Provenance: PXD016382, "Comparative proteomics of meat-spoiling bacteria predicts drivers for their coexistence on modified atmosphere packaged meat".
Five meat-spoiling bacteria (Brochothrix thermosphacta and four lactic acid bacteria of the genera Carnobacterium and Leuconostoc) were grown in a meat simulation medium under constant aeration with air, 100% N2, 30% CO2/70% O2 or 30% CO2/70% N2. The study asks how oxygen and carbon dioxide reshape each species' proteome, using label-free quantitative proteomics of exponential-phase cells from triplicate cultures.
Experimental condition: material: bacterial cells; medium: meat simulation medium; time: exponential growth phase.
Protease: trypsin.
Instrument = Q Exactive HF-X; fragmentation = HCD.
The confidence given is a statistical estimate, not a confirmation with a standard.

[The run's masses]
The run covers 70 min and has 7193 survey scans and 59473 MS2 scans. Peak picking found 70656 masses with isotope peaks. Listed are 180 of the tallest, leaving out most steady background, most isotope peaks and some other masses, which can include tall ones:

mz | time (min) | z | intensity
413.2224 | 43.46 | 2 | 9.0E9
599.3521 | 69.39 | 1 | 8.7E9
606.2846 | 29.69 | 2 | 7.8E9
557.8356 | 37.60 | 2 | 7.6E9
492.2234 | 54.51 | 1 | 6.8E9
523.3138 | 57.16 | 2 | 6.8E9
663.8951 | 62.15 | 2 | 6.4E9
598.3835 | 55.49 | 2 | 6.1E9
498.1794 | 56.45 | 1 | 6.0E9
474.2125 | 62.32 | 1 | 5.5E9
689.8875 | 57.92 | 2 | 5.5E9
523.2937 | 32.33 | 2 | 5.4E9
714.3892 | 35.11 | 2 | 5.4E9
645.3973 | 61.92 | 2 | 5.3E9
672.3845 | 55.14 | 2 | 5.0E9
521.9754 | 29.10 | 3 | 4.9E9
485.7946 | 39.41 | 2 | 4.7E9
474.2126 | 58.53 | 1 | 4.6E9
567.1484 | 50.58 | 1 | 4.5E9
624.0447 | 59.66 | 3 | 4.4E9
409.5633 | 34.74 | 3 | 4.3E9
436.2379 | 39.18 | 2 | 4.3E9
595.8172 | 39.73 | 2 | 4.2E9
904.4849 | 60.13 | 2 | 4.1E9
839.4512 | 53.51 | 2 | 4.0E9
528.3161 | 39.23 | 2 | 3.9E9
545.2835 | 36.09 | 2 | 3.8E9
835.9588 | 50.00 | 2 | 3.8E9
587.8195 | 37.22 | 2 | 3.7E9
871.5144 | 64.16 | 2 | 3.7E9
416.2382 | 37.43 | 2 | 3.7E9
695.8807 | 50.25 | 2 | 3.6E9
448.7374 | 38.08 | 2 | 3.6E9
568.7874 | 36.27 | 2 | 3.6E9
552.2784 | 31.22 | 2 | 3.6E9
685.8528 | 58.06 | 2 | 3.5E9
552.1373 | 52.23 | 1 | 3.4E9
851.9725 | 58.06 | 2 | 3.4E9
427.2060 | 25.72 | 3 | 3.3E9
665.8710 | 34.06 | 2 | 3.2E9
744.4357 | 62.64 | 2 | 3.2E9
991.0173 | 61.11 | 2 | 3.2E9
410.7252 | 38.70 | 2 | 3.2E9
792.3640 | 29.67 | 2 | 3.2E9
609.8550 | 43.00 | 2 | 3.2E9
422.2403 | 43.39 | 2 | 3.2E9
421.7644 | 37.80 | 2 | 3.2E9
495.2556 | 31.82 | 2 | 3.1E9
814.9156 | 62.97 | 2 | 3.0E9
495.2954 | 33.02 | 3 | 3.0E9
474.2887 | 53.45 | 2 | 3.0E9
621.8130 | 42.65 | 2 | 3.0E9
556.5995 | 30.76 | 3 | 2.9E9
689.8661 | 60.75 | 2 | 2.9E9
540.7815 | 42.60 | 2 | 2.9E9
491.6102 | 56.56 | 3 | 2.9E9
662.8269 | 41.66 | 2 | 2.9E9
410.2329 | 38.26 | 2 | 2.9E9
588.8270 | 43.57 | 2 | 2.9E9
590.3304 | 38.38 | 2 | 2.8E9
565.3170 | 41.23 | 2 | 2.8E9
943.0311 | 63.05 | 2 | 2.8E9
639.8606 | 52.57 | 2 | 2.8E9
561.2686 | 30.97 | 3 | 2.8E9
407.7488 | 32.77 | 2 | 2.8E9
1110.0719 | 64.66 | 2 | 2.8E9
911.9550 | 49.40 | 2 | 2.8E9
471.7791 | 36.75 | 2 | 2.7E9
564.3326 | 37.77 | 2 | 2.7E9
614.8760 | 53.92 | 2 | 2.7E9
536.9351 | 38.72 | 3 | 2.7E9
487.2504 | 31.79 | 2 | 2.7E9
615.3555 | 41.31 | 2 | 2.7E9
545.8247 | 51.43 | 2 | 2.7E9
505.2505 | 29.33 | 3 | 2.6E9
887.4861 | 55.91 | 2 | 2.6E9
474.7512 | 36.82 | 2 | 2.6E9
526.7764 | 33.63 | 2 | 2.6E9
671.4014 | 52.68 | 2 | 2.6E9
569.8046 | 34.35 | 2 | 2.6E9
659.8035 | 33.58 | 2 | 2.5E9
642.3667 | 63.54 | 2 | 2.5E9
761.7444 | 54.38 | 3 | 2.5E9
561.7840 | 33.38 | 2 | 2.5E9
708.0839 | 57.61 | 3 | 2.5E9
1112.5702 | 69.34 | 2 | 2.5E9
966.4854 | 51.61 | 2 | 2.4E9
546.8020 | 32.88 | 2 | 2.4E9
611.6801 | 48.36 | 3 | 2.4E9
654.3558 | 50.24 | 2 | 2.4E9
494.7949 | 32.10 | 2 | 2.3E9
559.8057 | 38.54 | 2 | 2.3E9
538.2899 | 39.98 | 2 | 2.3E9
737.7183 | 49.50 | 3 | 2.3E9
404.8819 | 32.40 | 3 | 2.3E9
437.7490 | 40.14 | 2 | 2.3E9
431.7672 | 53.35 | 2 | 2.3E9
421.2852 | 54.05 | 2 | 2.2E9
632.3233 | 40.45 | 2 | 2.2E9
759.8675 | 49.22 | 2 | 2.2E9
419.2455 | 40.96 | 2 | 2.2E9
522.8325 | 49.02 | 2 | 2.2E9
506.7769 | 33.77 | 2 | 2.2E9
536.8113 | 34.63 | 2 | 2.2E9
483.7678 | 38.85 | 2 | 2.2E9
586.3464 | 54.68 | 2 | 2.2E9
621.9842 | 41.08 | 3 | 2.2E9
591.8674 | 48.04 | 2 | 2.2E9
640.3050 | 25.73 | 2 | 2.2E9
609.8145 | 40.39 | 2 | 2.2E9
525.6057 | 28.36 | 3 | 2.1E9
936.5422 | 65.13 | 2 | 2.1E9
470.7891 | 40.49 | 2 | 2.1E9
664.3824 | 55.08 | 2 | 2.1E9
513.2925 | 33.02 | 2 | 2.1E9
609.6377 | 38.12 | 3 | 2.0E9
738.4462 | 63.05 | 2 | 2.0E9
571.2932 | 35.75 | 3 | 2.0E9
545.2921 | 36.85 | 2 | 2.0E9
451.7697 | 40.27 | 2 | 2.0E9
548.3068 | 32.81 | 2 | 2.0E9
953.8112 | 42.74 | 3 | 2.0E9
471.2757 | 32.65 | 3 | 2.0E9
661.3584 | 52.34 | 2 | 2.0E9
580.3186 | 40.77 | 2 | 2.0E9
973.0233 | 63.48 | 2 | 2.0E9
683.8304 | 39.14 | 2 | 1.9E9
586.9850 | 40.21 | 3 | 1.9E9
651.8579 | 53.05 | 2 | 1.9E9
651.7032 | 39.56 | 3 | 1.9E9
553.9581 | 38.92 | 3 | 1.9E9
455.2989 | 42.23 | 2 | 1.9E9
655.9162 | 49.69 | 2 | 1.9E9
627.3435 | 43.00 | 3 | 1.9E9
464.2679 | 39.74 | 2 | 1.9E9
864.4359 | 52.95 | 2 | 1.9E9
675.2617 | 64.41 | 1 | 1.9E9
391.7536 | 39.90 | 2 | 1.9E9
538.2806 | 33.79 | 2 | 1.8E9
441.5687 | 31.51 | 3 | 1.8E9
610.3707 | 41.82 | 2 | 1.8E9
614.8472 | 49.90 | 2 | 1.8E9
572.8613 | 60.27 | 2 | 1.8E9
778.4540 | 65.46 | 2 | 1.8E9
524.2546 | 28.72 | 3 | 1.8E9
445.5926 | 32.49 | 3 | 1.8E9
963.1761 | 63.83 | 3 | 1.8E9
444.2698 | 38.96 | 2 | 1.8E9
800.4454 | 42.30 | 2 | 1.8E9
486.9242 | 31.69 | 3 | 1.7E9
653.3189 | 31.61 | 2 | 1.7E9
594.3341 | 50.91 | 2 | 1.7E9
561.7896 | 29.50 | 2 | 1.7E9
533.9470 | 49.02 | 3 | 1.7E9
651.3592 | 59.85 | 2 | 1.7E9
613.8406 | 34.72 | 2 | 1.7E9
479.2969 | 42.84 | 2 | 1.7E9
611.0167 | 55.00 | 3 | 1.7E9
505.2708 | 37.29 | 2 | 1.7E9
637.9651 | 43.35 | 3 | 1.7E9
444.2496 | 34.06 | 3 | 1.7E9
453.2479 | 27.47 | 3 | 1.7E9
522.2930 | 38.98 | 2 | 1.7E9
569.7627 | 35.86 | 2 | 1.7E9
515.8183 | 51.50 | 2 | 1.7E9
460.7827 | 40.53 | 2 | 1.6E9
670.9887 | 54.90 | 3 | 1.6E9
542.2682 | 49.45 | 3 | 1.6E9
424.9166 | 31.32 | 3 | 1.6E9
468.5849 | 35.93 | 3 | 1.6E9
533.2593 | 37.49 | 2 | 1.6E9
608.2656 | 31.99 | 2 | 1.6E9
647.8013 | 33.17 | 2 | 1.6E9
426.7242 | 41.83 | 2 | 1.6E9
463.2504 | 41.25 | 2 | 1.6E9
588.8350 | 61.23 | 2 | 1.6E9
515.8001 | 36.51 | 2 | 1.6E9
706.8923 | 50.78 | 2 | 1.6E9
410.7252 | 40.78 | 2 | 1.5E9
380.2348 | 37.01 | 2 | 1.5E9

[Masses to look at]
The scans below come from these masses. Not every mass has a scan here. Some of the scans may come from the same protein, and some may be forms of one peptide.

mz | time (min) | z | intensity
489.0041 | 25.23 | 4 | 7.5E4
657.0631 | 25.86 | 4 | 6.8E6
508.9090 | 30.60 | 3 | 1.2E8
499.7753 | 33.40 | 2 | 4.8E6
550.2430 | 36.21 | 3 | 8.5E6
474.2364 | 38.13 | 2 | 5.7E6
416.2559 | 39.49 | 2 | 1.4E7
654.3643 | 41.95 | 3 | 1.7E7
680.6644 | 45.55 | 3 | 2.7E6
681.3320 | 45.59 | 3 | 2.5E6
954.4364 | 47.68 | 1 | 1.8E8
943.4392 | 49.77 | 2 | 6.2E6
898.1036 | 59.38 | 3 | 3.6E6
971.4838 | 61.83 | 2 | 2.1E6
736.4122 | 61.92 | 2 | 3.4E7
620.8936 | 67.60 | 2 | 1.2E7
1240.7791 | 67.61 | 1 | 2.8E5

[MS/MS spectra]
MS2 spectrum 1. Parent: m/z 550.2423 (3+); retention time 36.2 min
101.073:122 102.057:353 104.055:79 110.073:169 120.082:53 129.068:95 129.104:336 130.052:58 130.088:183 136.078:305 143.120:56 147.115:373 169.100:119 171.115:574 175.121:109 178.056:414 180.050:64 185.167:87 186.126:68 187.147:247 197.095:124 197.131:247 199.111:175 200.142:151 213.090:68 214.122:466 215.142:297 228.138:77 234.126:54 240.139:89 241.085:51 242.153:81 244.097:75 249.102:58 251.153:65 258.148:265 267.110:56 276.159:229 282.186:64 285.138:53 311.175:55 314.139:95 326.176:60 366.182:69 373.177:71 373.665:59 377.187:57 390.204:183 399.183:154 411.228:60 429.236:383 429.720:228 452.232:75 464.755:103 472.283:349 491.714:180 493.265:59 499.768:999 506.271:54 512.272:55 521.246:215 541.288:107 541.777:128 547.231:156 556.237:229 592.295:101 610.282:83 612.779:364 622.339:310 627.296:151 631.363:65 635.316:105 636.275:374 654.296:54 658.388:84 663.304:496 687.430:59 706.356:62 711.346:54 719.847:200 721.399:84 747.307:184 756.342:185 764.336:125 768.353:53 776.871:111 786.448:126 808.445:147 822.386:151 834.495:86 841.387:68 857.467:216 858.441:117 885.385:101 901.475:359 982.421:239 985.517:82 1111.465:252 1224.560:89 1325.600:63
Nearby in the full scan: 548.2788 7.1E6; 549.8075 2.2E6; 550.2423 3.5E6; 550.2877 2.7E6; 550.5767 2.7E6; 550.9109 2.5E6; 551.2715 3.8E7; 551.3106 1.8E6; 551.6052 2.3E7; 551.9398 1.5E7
Candidate: NFHLDEEQDMNEK
How sure: 99%
Peak labels: 101.073 immonium Q | 102.057 immonium E | 104.055 immonium M | 110.073 immonium H | 120.082 immonium F | 129.104 y1-H2O | 130.088 y1-NH3 | 147.115 y1 | 234.126 a2 | 258.148 y2-H2O | 276.159 y2 | 366.182 internal-HLD | 373.177 y3-NH3 | 373.665 y6-H2O++ | 390.204 y3 | 399.183 b3 | 512.272 b4 | 521.246 y4 | 627.296 b5 | 636.275 y5 | 747.307 y6-NH3 | 756.342 b6 | 764.336 y6 | 885.385 b7

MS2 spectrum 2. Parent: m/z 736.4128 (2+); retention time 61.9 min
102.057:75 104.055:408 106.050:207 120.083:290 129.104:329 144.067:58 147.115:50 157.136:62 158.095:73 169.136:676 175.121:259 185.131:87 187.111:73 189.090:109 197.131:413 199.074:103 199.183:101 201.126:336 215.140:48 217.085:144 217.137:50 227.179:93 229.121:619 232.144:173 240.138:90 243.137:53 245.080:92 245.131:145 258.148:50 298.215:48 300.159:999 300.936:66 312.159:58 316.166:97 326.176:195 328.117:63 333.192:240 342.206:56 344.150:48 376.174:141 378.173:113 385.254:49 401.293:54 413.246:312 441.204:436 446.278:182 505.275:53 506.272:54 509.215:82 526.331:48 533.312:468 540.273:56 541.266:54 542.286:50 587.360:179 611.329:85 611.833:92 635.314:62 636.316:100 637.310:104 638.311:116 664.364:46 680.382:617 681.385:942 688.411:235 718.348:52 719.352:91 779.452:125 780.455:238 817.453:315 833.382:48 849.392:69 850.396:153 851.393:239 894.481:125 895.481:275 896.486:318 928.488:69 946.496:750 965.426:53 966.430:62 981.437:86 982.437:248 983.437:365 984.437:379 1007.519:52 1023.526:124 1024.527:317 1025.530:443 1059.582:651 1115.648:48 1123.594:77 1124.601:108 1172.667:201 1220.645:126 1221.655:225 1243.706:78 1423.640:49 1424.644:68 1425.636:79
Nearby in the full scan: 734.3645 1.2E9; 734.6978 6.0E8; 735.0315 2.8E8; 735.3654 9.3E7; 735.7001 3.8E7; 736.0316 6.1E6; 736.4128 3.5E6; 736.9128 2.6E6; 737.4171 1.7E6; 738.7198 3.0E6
Candidate: DLALLEETGELIR
How sure: 99%
Peak labels: 102.057 immonium E | 158.095 y1-NH3 | 175.121 y1 | 201.126 a2 | 229.121 b2 | 298.215 internal-LAL | 300.159 b3 | 401.293 y3 | 413.246 b4 | 526.331 b5 | 587.360 y5 | 688.411 y6 | 817.453 y7 | 928.488 y8-H2O | 946.496 y8 | 1059.582 y9 | 1172.667 y10 | 1243.706 y11

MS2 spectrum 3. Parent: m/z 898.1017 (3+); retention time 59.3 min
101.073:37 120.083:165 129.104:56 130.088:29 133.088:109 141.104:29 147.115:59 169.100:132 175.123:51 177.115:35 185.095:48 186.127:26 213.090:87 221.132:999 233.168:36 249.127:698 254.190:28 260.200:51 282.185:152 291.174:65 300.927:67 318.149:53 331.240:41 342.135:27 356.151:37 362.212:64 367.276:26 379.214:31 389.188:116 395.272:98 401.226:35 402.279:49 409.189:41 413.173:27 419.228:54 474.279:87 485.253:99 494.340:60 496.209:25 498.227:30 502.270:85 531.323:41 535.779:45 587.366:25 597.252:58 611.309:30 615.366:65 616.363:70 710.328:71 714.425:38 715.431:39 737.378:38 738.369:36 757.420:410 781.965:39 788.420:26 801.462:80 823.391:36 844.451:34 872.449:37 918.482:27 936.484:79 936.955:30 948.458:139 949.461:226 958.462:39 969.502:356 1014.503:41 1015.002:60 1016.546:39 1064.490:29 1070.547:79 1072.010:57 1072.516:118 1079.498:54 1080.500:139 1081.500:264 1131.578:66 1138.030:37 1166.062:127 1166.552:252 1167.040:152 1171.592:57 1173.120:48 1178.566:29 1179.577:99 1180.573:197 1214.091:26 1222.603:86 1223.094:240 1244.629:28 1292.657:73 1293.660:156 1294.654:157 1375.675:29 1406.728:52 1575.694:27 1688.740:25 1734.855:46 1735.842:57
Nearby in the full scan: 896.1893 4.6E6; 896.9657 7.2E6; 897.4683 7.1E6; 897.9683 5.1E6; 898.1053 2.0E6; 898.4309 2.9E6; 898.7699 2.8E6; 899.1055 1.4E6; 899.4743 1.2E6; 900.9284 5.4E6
Candidate: TFLGMN(+0.98)GVHPDFGFTTPDPEEAALK
How sure: 90%
Peak labels: 120.083 immonium F | 129.104 y1-H2O | 130.088 y1-NH3 | 147.115 y1 | 185.095 internal-PD-CO | 213.090 internal-PD | 221.132 a2 | 249.127 b2 | 260.200 y2 | 331.240 y3 | 342.135 internal-DPE | 356.151 internal-PEE | 362.212 b3 | 379.214 y7++ | 401.226 b4-H2O | 402.279 y4 | 409.189 internal-N(+0.98)GVH | 419.228 b4 | 485.253 y9++ | 498.227 internal-PEEAA | 531.323 y5 | 535.779 y10++ | 611.309 internal-PEEAAL | 757.420 y7 | 872.449 y8 | 958.462 b9 | 969.502 y9 | 1014.503 y19++ | 1015.002 y19++ 13C | 1070.547 y10 | 1072.010 y20++ | 1072.516 y20++ 13C | 1081.500 b20++ | 1166.062 y22++ | 1171.592 y11 | 1214.091 y23-NH3++ | 1222.603 y23++ | 1375.675 y13 | 1734.855 y16

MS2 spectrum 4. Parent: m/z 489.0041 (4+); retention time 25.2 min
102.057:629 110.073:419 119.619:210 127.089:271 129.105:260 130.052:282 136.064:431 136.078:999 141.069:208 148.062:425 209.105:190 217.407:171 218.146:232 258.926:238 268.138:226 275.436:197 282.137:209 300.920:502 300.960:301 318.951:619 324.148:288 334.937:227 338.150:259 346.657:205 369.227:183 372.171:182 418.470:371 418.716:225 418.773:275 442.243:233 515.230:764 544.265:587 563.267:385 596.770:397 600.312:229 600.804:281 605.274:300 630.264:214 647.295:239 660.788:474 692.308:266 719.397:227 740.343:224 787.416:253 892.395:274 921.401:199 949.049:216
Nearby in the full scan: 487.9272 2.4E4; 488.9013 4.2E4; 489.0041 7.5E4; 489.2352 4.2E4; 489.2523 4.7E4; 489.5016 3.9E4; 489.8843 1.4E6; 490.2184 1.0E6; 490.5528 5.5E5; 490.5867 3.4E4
Candidate: no peptide assigned

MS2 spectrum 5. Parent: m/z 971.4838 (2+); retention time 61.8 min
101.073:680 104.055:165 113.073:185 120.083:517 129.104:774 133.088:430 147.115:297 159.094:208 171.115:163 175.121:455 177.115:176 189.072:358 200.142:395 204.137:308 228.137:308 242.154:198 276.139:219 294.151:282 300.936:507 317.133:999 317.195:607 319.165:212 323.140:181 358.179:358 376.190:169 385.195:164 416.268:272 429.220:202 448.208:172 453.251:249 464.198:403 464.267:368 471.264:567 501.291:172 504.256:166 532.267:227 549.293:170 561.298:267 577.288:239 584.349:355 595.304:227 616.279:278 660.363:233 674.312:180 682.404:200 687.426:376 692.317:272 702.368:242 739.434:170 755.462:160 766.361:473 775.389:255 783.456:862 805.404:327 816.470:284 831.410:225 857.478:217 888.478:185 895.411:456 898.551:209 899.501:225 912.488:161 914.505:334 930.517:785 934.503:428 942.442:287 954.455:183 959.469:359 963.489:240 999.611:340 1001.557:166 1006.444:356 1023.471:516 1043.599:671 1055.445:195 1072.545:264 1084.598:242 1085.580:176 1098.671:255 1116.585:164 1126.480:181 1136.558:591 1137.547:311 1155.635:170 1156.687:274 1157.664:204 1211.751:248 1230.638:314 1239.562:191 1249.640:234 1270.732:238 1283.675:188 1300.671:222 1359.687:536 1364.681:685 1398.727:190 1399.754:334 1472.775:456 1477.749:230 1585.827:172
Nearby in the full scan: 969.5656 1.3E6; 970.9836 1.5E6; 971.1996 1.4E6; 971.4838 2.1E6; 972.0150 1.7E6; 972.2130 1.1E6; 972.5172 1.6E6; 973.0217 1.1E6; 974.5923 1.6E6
Candidate: GMQFLDLIQEGNMGLM(+15.99)K at M+1
How sure: 90%
Peak labels: 101.073 immonium Q | 104.055 immonium M | 120.083 immonium F | 129.104 y1-H2O | 147.115 y1 | 189.072 b2 | 276.139 y2-H2O | 294.151 y2 | 317.133 b3 | 376.190 internal-FLD | 448.208 y8++ | 464.198 b4 | 464.267 y4 | 549.293 a5 | 577.288 b5 | 595.304 y5 | 674.312 y12-NH3++ | 692.317 b6 | 702.368 y7-CH4SO | 766.361 y7 | 805.404 b7 | 831.410 y8-CH4SO | 895.411 y8 | 959.469 y9-CH4SO | 1006.444 y9-NH3 | 1023.471 y9 | 1136.558 y10 | 1249.640 y11 | 1300.671 y12-CH4SO | 1364.681 y12 | 1477.749 y13

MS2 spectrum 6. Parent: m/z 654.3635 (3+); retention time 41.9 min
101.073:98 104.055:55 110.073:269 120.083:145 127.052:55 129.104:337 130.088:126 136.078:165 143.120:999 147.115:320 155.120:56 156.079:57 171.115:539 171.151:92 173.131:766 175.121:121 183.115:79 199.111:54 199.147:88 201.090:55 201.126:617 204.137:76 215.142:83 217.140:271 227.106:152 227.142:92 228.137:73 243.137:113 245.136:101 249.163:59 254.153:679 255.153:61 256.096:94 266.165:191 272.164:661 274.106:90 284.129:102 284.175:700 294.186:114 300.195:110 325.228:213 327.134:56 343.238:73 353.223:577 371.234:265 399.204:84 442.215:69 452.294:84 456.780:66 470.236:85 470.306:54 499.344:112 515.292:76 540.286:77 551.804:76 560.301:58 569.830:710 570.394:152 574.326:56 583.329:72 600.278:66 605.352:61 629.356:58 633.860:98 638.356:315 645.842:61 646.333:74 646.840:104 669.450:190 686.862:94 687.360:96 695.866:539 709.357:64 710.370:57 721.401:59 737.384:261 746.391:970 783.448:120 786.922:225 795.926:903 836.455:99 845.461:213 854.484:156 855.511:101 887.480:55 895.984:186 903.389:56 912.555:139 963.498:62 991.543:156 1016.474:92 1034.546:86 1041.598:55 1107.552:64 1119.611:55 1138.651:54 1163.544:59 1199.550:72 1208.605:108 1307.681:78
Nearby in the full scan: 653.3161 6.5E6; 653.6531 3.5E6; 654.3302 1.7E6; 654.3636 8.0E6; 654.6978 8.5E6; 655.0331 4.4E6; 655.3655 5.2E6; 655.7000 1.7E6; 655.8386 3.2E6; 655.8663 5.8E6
Candidate: GITVVTN(+0.98)GVQHASLLADHK
How sure: 99%
Peak labels: 101.073 immonium Q | 110.073 immonium H | 129.104 y1-H2O | 130.088 y1-NH3 | 143.120 a2 | 147.115 y1 | 171.115 b2 | 171.151 internal-VV-CO | 173.131 internal-TV-CO | 183.115 internal-TV-H2O | 199.147 internal-VV | 201.126 internal-TV | 215.142 internal-IT | 228.137 internal-VQ | 254.153 b3-H2O | 256.096 internal-TN(+0.98)G-H2O | 266.165 y2-H2O | 272.164 b3 | 274.106 internal-TN(+0.98)G | 284.175 y2 | 300.195 internal-TVV | 343.238 a4 | 353.223 b4-H2O | 371.234 b4 | 399.204 y3 | 452.294 b5-H2O | 470.306 b5 | 560.301 y10++ | 583.329 y5 | 638.356 y12++ | 686.862 y13-H2O++ | 687.360 y13-H2O++ 13C | 695.866 y13++ | 737.384 y14-H2O++ | 746.391 y14++ | 783.448 y7 | 786.922 y15-H2O++ | 795.926 y15++ | 836.455 y16-H2O++ | 845.461 y16++ | 854.484 y8 | 887.480 y17-NH3++ | 895.984 y17++ | 991.543 y9 | 1119.611 y10

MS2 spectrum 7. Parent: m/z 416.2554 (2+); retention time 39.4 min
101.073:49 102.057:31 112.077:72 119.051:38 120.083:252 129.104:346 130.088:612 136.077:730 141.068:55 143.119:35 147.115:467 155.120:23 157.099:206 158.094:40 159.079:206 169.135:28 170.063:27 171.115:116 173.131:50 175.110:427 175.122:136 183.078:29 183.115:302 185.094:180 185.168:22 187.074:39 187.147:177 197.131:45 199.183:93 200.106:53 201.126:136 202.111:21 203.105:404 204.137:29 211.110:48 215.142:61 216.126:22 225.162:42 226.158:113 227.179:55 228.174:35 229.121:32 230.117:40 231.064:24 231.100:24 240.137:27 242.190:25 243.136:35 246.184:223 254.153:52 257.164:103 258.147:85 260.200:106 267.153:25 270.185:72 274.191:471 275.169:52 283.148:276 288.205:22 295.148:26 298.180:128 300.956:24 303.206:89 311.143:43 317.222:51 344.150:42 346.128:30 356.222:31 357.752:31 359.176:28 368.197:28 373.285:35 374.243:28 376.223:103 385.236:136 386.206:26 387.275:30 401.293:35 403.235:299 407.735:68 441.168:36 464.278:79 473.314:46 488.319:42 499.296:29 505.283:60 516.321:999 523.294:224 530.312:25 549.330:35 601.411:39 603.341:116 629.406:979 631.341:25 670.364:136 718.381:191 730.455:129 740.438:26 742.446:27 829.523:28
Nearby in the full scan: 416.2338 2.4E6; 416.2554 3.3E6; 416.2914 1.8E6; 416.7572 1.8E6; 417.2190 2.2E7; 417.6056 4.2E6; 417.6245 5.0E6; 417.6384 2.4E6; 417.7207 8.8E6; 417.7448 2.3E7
Candidate: TTILEVR
How sure: 99%
Peak labels: 102.057 immonium E | 158.094 y1-NH3 | 175.110 a2 | 175.122 y1 | 185.094 b2-H2O | 203.105 b2 | 257.164 y2-NH3 | 274.191 y2 | 298.180 b3-H2O | 356.222 internal-ILE | 386.206 y3-NH3 | 403.235 y3 | 499.296 y4-NH3 | 516.321 y4 | 629.406 y5 | 730.455 y6

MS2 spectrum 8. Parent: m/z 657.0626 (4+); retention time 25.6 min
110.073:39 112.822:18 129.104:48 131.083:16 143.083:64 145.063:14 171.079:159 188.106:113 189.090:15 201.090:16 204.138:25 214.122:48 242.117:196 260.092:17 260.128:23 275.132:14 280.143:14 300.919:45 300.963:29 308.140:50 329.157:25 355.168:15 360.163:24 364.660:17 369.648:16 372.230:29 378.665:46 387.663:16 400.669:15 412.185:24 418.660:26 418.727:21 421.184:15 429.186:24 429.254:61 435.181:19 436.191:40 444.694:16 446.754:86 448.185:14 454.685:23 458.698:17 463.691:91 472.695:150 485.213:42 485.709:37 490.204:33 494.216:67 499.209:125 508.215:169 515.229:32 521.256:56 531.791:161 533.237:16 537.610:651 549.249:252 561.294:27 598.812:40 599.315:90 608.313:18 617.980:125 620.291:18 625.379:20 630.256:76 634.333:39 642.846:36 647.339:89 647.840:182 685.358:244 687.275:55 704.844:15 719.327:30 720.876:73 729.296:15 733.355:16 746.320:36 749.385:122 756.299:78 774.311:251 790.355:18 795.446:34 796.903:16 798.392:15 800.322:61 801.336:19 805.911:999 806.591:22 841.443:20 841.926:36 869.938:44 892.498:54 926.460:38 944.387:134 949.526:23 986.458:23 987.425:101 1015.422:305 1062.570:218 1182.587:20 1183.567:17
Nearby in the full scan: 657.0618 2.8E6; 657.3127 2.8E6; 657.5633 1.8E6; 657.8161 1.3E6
Candidate: no peptide assigned

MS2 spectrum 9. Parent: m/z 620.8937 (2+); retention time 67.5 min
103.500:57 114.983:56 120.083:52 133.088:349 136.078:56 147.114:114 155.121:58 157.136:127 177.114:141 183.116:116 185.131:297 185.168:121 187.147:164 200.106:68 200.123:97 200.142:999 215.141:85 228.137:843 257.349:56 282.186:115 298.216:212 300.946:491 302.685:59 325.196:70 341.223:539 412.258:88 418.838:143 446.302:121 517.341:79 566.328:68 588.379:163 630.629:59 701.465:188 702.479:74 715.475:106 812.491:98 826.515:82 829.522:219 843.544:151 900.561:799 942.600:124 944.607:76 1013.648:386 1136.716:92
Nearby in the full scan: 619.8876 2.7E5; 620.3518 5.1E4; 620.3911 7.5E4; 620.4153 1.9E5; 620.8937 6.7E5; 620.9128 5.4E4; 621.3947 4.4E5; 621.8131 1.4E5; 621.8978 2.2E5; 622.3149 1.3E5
Candidate: NLIAQLAASLVK
How sure: 99%
Peak labels: 147.114 y1 | 157.136 internal-IA-CO | 185.131 internal-IA | 200.106 internal-AQ | 200.142 a2 | 228.137 b2 | 298.216 internal-LIA | 341.223 b3 | 412.258 b4 | 446.302 y4 | 517.341 y5 | 588.379 y6 | 701.465 y7 | 812.491 y8-NH3 | 829.522 y8 | 900.561 y9 | 1013.648 y10

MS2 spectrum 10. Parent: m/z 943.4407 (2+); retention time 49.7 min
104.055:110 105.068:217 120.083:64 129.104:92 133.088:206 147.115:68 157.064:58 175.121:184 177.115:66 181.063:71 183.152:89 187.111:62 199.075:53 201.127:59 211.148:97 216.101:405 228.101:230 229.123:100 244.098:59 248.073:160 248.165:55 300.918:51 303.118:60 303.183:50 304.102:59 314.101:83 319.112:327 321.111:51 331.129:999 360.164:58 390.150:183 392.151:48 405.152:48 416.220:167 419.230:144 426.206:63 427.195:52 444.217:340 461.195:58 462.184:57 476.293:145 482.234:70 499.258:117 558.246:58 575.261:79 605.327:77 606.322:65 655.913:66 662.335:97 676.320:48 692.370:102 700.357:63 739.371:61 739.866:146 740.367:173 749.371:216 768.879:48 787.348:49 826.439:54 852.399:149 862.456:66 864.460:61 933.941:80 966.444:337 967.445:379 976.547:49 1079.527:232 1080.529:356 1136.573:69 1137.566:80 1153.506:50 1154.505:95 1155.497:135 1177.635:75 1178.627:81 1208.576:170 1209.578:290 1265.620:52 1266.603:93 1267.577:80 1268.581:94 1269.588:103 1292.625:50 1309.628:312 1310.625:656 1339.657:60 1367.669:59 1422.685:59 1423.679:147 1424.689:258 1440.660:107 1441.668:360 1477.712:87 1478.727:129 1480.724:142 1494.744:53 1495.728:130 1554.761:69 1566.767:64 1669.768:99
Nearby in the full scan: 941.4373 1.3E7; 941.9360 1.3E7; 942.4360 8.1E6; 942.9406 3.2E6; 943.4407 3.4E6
Candidate: SQDLMTELNC(+57.02)SESTIR at M+2
How sure: 95%
Other candidates: SQDLMTELN(+0.98)C(+57.02)SESTIR at M+1 (prob. 5%)
A deamidated peptide is hard to tell from a heavier isotope of the unmodified one.
Peak labels for the first candidate: 104.055 immonium M | 175.121 y1 | 199.075 b2-NH3 | 216.101 b2 | 314.101 b3-NH3 | 331.129 b3 | 360.164 internal-DLM | 416.220 a4 | 426.206 b4-H2O | 427.195 b4-NH3 | 444.217 b4 | 476.293 y4 | 575.261 b5 | 605.327 y5 | 692.370 y6 | 787.348 b7-H2O | 852.399 y7 | 966.444 y8 | 967.445 y8 13C | 1079.527 y9 | 1080.529 y9 13C | 1208.576 y10 | 1209.578 y10 13C | 1309.628 y11 | 1310.625 y11 13C | 1440.660 y12 | 1441.668 y12 13C

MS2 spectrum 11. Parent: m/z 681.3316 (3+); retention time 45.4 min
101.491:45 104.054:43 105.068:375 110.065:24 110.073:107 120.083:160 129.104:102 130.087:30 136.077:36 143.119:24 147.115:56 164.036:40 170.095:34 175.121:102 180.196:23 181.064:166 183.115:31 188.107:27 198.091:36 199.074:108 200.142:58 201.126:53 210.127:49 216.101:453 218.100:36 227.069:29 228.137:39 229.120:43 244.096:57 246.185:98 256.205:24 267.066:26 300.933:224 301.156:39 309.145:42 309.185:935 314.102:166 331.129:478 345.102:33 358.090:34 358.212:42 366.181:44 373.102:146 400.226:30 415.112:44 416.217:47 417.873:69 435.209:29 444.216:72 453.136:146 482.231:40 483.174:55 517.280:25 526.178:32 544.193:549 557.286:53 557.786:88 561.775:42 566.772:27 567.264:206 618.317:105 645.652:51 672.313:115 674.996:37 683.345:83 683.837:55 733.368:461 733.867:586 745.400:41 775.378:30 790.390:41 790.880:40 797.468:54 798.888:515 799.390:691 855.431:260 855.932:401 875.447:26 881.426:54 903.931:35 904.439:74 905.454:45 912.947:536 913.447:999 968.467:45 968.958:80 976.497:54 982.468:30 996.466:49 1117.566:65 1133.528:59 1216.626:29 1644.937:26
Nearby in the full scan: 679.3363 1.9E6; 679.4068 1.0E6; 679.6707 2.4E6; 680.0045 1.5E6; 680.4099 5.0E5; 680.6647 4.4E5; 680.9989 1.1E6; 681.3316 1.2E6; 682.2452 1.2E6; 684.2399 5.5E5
Candidate: SQDLMTELNC(+57.02)SESTIRR at M+2
How sure: 90%
Peak labels: 104.054 immonium M | 175.121 y1 | 188.107 a2 | 198.091 b2-H2O | 199.074 b2-NH3 | 216.101 b2 | 314.102 b3-NH3 | 331.129 b3 | 416.217 a4 | 444.216 b4 | 561.775 y9++ | 618.317 y10++ | 733.368 y12++ | 733.867 y12++ 13C | 798.888 y13++ | 799.390 y13++ 13C | 855.431 y14++ | 855.932 y14++ 13C | 904.439 y15-NH3++ | 912.947 y15++ | 913.447 y15++ 13C | 968.467 y16-NH3++

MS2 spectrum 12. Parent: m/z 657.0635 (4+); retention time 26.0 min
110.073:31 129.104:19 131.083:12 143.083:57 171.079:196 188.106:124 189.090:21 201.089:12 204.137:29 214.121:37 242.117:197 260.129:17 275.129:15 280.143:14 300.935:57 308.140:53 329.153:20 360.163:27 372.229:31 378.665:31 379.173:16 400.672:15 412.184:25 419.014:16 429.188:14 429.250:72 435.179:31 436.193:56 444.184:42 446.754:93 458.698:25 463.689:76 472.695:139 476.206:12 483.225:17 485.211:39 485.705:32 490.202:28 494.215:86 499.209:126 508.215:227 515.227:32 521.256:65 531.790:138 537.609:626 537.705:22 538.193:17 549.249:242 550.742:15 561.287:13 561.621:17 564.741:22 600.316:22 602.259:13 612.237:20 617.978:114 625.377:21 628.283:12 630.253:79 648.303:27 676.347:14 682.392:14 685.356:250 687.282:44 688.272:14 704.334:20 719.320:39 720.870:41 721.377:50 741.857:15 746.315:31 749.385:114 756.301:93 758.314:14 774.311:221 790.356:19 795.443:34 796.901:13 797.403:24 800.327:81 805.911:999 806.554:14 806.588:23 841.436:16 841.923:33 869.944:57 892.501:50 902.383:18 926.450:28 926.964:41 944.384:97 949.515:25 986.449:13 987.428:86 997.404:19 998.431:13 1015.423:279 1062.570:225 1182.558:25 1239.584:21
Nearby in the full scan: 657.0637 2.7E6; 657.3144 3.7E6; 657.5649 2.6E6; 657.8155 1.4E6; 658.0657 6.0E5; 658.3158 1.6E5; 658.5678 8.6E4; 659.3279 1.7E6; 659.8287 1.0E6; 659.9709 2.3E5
Candidate: none found

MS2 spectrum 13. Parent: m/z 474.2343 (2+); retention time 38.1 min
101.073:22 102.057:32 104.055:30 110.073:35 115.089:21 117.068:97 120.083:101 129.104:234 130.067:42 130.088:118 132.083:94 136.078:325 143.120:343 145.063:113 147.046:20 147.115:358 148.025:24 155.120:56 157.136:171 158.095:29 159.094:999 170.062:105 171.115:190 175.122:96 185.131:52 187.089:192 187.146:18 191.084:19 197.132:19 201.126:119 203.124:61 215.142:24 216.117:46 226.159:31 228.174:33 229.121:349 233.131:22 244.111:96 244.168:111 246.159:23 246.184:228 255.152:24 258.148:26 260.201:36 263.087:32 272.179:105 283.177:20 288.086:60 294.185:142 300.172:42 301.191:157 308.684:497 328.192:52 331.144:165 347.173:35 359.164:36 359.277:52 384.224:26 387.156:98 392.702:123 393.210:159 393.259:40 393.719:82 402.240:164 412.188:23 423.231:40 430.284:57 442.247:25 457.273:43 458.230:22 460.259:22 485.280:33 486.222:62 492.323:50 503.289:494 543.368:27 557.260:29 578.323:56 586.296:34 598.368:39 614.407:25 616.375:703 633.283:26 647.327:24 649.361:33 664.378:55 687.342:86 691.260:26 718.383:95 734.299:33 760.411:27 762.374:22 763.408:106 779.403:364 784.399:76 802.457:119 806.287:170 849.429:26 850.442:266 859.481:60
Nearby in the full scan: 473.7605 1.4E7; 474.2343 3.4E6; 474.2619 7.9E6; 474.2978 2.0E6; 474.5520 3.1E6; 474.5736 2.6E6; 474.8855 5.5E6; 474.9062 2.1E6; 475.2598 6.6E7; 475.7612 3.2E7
Candidate: YPTYFEK
How sure: 90%
Peak labels: 102.057 immonium E | 120.083 immonium F | 129.104 y1-H2O | 130.088 y1-NH3 | 136.078 immonium Y | 147.115 y1 | 233.131 a2 | 258.148 y2-H2O | 392.702 y6++ | 423.231 y3 | 586.296 y4 | 687.342 y5 | 784.399 y6
Further peaks fit a co-eluting peptide: SGWITTGPK (2+, m/z 473.76): 145.063 b2 | 244.168 y2 | 301.191 y3 | 331.144 b3 | 402.240 y4 | 503.289 y5 | 616.375 y6 | 802.457 y7 | 859.481 y8

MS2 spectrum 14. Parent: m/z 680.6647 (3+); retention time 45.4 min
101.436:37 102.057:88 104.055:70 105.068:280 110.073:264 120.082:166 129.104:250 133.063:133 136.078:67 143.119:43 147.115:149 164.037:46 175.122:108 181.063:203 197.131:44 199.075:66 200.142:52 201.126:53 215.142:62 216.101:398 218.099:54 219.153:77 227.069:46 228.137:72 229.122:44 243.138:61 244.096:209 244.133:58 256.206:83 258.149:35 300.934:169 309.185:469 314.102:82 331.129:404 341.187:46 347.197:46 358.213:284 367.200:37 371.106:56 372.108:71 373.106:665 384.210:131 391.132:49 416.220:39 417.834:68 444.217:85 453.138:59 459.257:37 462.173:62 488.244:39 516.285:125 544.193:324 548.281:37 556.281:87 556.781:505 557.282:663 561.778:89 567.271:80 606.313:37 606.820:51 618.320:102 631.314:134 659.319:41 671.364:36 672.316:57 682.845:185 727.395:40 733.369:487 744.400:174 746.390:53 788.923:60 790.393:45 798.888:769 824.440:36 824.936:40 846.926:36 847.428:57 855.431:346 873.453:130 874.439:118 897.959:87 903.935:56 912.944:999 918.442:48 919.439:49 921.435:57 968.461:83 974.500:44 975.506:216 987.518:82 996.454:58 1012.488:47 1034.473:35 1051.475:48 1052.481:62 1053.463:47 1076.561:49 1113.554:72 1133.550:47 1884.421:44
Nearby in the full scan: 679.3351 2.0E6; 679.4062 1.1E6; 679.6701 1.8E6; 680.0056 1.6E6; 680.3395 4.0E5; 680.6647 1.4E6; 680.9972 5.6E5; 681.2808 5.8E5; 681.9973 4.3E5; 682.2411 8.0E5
Candidate: SQDLMTELNC(+57.02)SESTIRR
How sure: 99%
Peak labels: 102.057 immonium E | 104.055 immonium M | 175.122 y1 | 199.075 b2-NH3 | 216.101 b2 | 314.102 b3-NH3 | 331.129 b3 | 416.220 a4 | 444.217 b4 | 561.778 y9++ | 618.320 y10++ | 682.845 y11++ | 733.369 y12++ | 798.888 y13++ | 846.926 y14-NH3++ | 847.428 y14-NH3++ 13C | 855.431 y14++ | 903.935 y15-H2O++ | 912.944 y15++ | 918.442 b8 | 919.439 b8 13C | 968.461 y16-NH3++
Further peaks fit a co-eluting peptide: DQM(+15.99)AIDKTMIELDGTPNK (3+, m/z 679.34): 147.115 y1 | 244.096 b2 | 358.213 y3 | 391.132 b3 | 462.173 b4 | 516.285 y5 | 631.314 y6 | 744.400 y7

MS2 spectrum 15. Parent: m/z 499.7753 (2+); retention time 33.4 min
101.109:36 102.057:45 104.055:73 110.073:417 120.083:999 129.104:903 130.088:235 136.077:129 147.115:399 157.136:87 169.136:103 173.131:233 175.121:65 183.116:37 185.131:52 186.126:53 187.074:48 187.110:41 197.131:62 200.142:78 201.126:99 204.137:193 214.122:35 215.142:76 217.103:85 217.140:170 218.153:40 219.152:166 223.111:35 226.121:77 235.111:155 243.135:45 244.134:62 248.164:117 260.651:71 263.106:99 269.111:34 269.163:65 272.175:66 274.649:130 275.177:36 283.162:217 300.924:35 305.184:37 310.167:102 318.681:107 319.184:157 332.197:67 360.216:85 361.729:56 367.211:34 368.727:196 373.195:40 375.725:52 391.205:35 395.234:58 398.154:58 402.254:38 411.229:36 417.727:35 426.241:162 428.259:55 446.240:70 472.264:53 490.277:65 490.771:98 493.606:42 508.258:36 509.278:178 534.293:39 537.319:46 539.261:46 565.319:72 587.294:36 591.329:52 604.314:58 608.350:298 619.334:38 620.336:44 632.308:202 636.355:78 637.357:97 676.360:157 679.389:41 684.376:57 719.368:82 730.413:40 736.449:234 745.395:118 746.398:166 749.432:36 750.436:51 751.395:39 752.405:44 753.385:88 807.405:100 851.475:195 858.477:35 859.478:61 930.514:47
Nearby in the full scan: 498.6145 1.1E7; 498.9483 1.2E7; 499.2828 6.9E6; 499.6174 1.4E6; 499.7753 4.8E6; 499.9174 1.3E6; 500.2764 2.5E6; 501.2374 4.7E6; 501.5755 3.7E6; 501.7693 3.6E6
Candidate: FDKVNFTK
How sure: 99%
Peak labels: 101.109 immonium K | 120.083 immonium F | 129.104 y1-H2O | 130.088 y1-NH3 | 147.115 y1 | 235.111 a2 | 248.164 y2 | 263.106 b2 | 360.216 y6-NH3++ | 368.727 y6++ | 373.195 b3-H2O | 391.205 b3 | 395.234 y3 | 417.727 y7-NH3++ | 426.241 y7++ | 472.264 b4-H2O | 490.277 b4 | 490.771 precursor-H2O++ | 509.278 y4 | 587.294 b5-NH3 | 604.314 b5 | 608.350 y5 | 736.449 y6 | 751.395 b6 | 851.475 y7
Further peaks fit a co-eluting peptide: KGEIHALLGENGAGK (3+, m/z 498.61): 186.126 b2 | 204.137 y2 | 275.177 y3 | 332.197 y4 | 428.259 b4 | 446.240 y5 | 565.319 b5 | 632.308 y7 | 636.355 b6 | 745.395 y8 | 858.477 y9

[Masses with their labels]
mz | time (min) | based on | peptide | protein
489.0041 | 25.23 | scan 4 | unknown | -
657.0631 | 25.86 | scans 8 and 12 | unknown | -
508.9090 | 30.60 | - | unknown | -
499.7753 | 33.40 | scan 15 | FDKVNFTK | DeoR/GlpR family DNA-binding transcription regulator (A0A2R7ZZK6)
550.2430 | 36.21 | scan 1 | NFHLDEEQDMNEK | DeoR/GlpR family DNA-binding transcription regulator (A0A2R7ZZK6)
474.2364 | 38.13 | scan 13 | YPTYFEK | DeoR/GlpR family DNA-binding transcription regulator (A0A2R7ZZK6)
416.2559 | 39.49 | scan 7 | TTILEVR | DeoR/GlpR family DNA-binding transcription regulator (A0A2R7ZZK6)
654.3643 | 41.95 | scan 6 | GITVVTN(+0.98)GVQHASLLADHK | DeoR/GlpR family DNA-binding transcription regulator (A0A2R7ZZK6)
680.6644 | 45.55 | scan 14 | SQDLMTELNC(+57.02)SESTIRR | DeoR/GlpR family DNA-binding transcription regulator (A0A2R7ZZK6)
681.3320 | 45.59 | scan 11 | SQDLMTELNC(+57.02)SESTIRR at M+2 | DeoR/GlpR family DNA-binding transcription regulator (A0A2R7ZZK6)
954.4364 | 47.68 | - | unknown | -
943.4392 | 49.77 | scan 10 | SQDLMTELNC(+57.02)SESTIR at M+2 | DeoR/GlpR family DNA-binding transcription regulator (A0A2R7ZZK6)
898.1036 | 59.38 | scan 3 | TFLGMN(+0.98)GVHPDFGFTTPDPEEAALK | DeoR/GlpR family DNA-binding transcription regulator (A0A2R7ZZK6)
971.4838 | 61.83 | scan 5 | GMQFLDLIQEGNMGLM(+15.99)K at M+1 | sigA
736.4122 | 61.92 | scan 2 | DLALLEETGELIR | DeoR/GlpR family DNA-binding transcription regulator (A0A2R7ZZK6)
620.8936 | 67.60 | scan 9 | NLIAQLAASLVK | DeoR/GlpR family DNA-binding transcription regulator (A0A2R7ZZK6)
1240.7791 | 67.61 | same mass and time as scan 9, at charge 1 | NLIAQLAASLVK | DeoR/GlpR family DNA-binding transcription regulator (A0A2R7ZZK6)

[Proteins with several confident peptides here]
- Scans 1, 2, 3, 6, 7, 9, 10, 11, 13, 14 and 15: 10 peptides of DeoR/GlpR family DNA-binding transcription regulator (CKN69_07605, A0A2R7ZZK6). These scans cover residues 22-51, 59-71, 80-91, 115-133, 167-191, 210-217 and 236-249 of its 250 residues.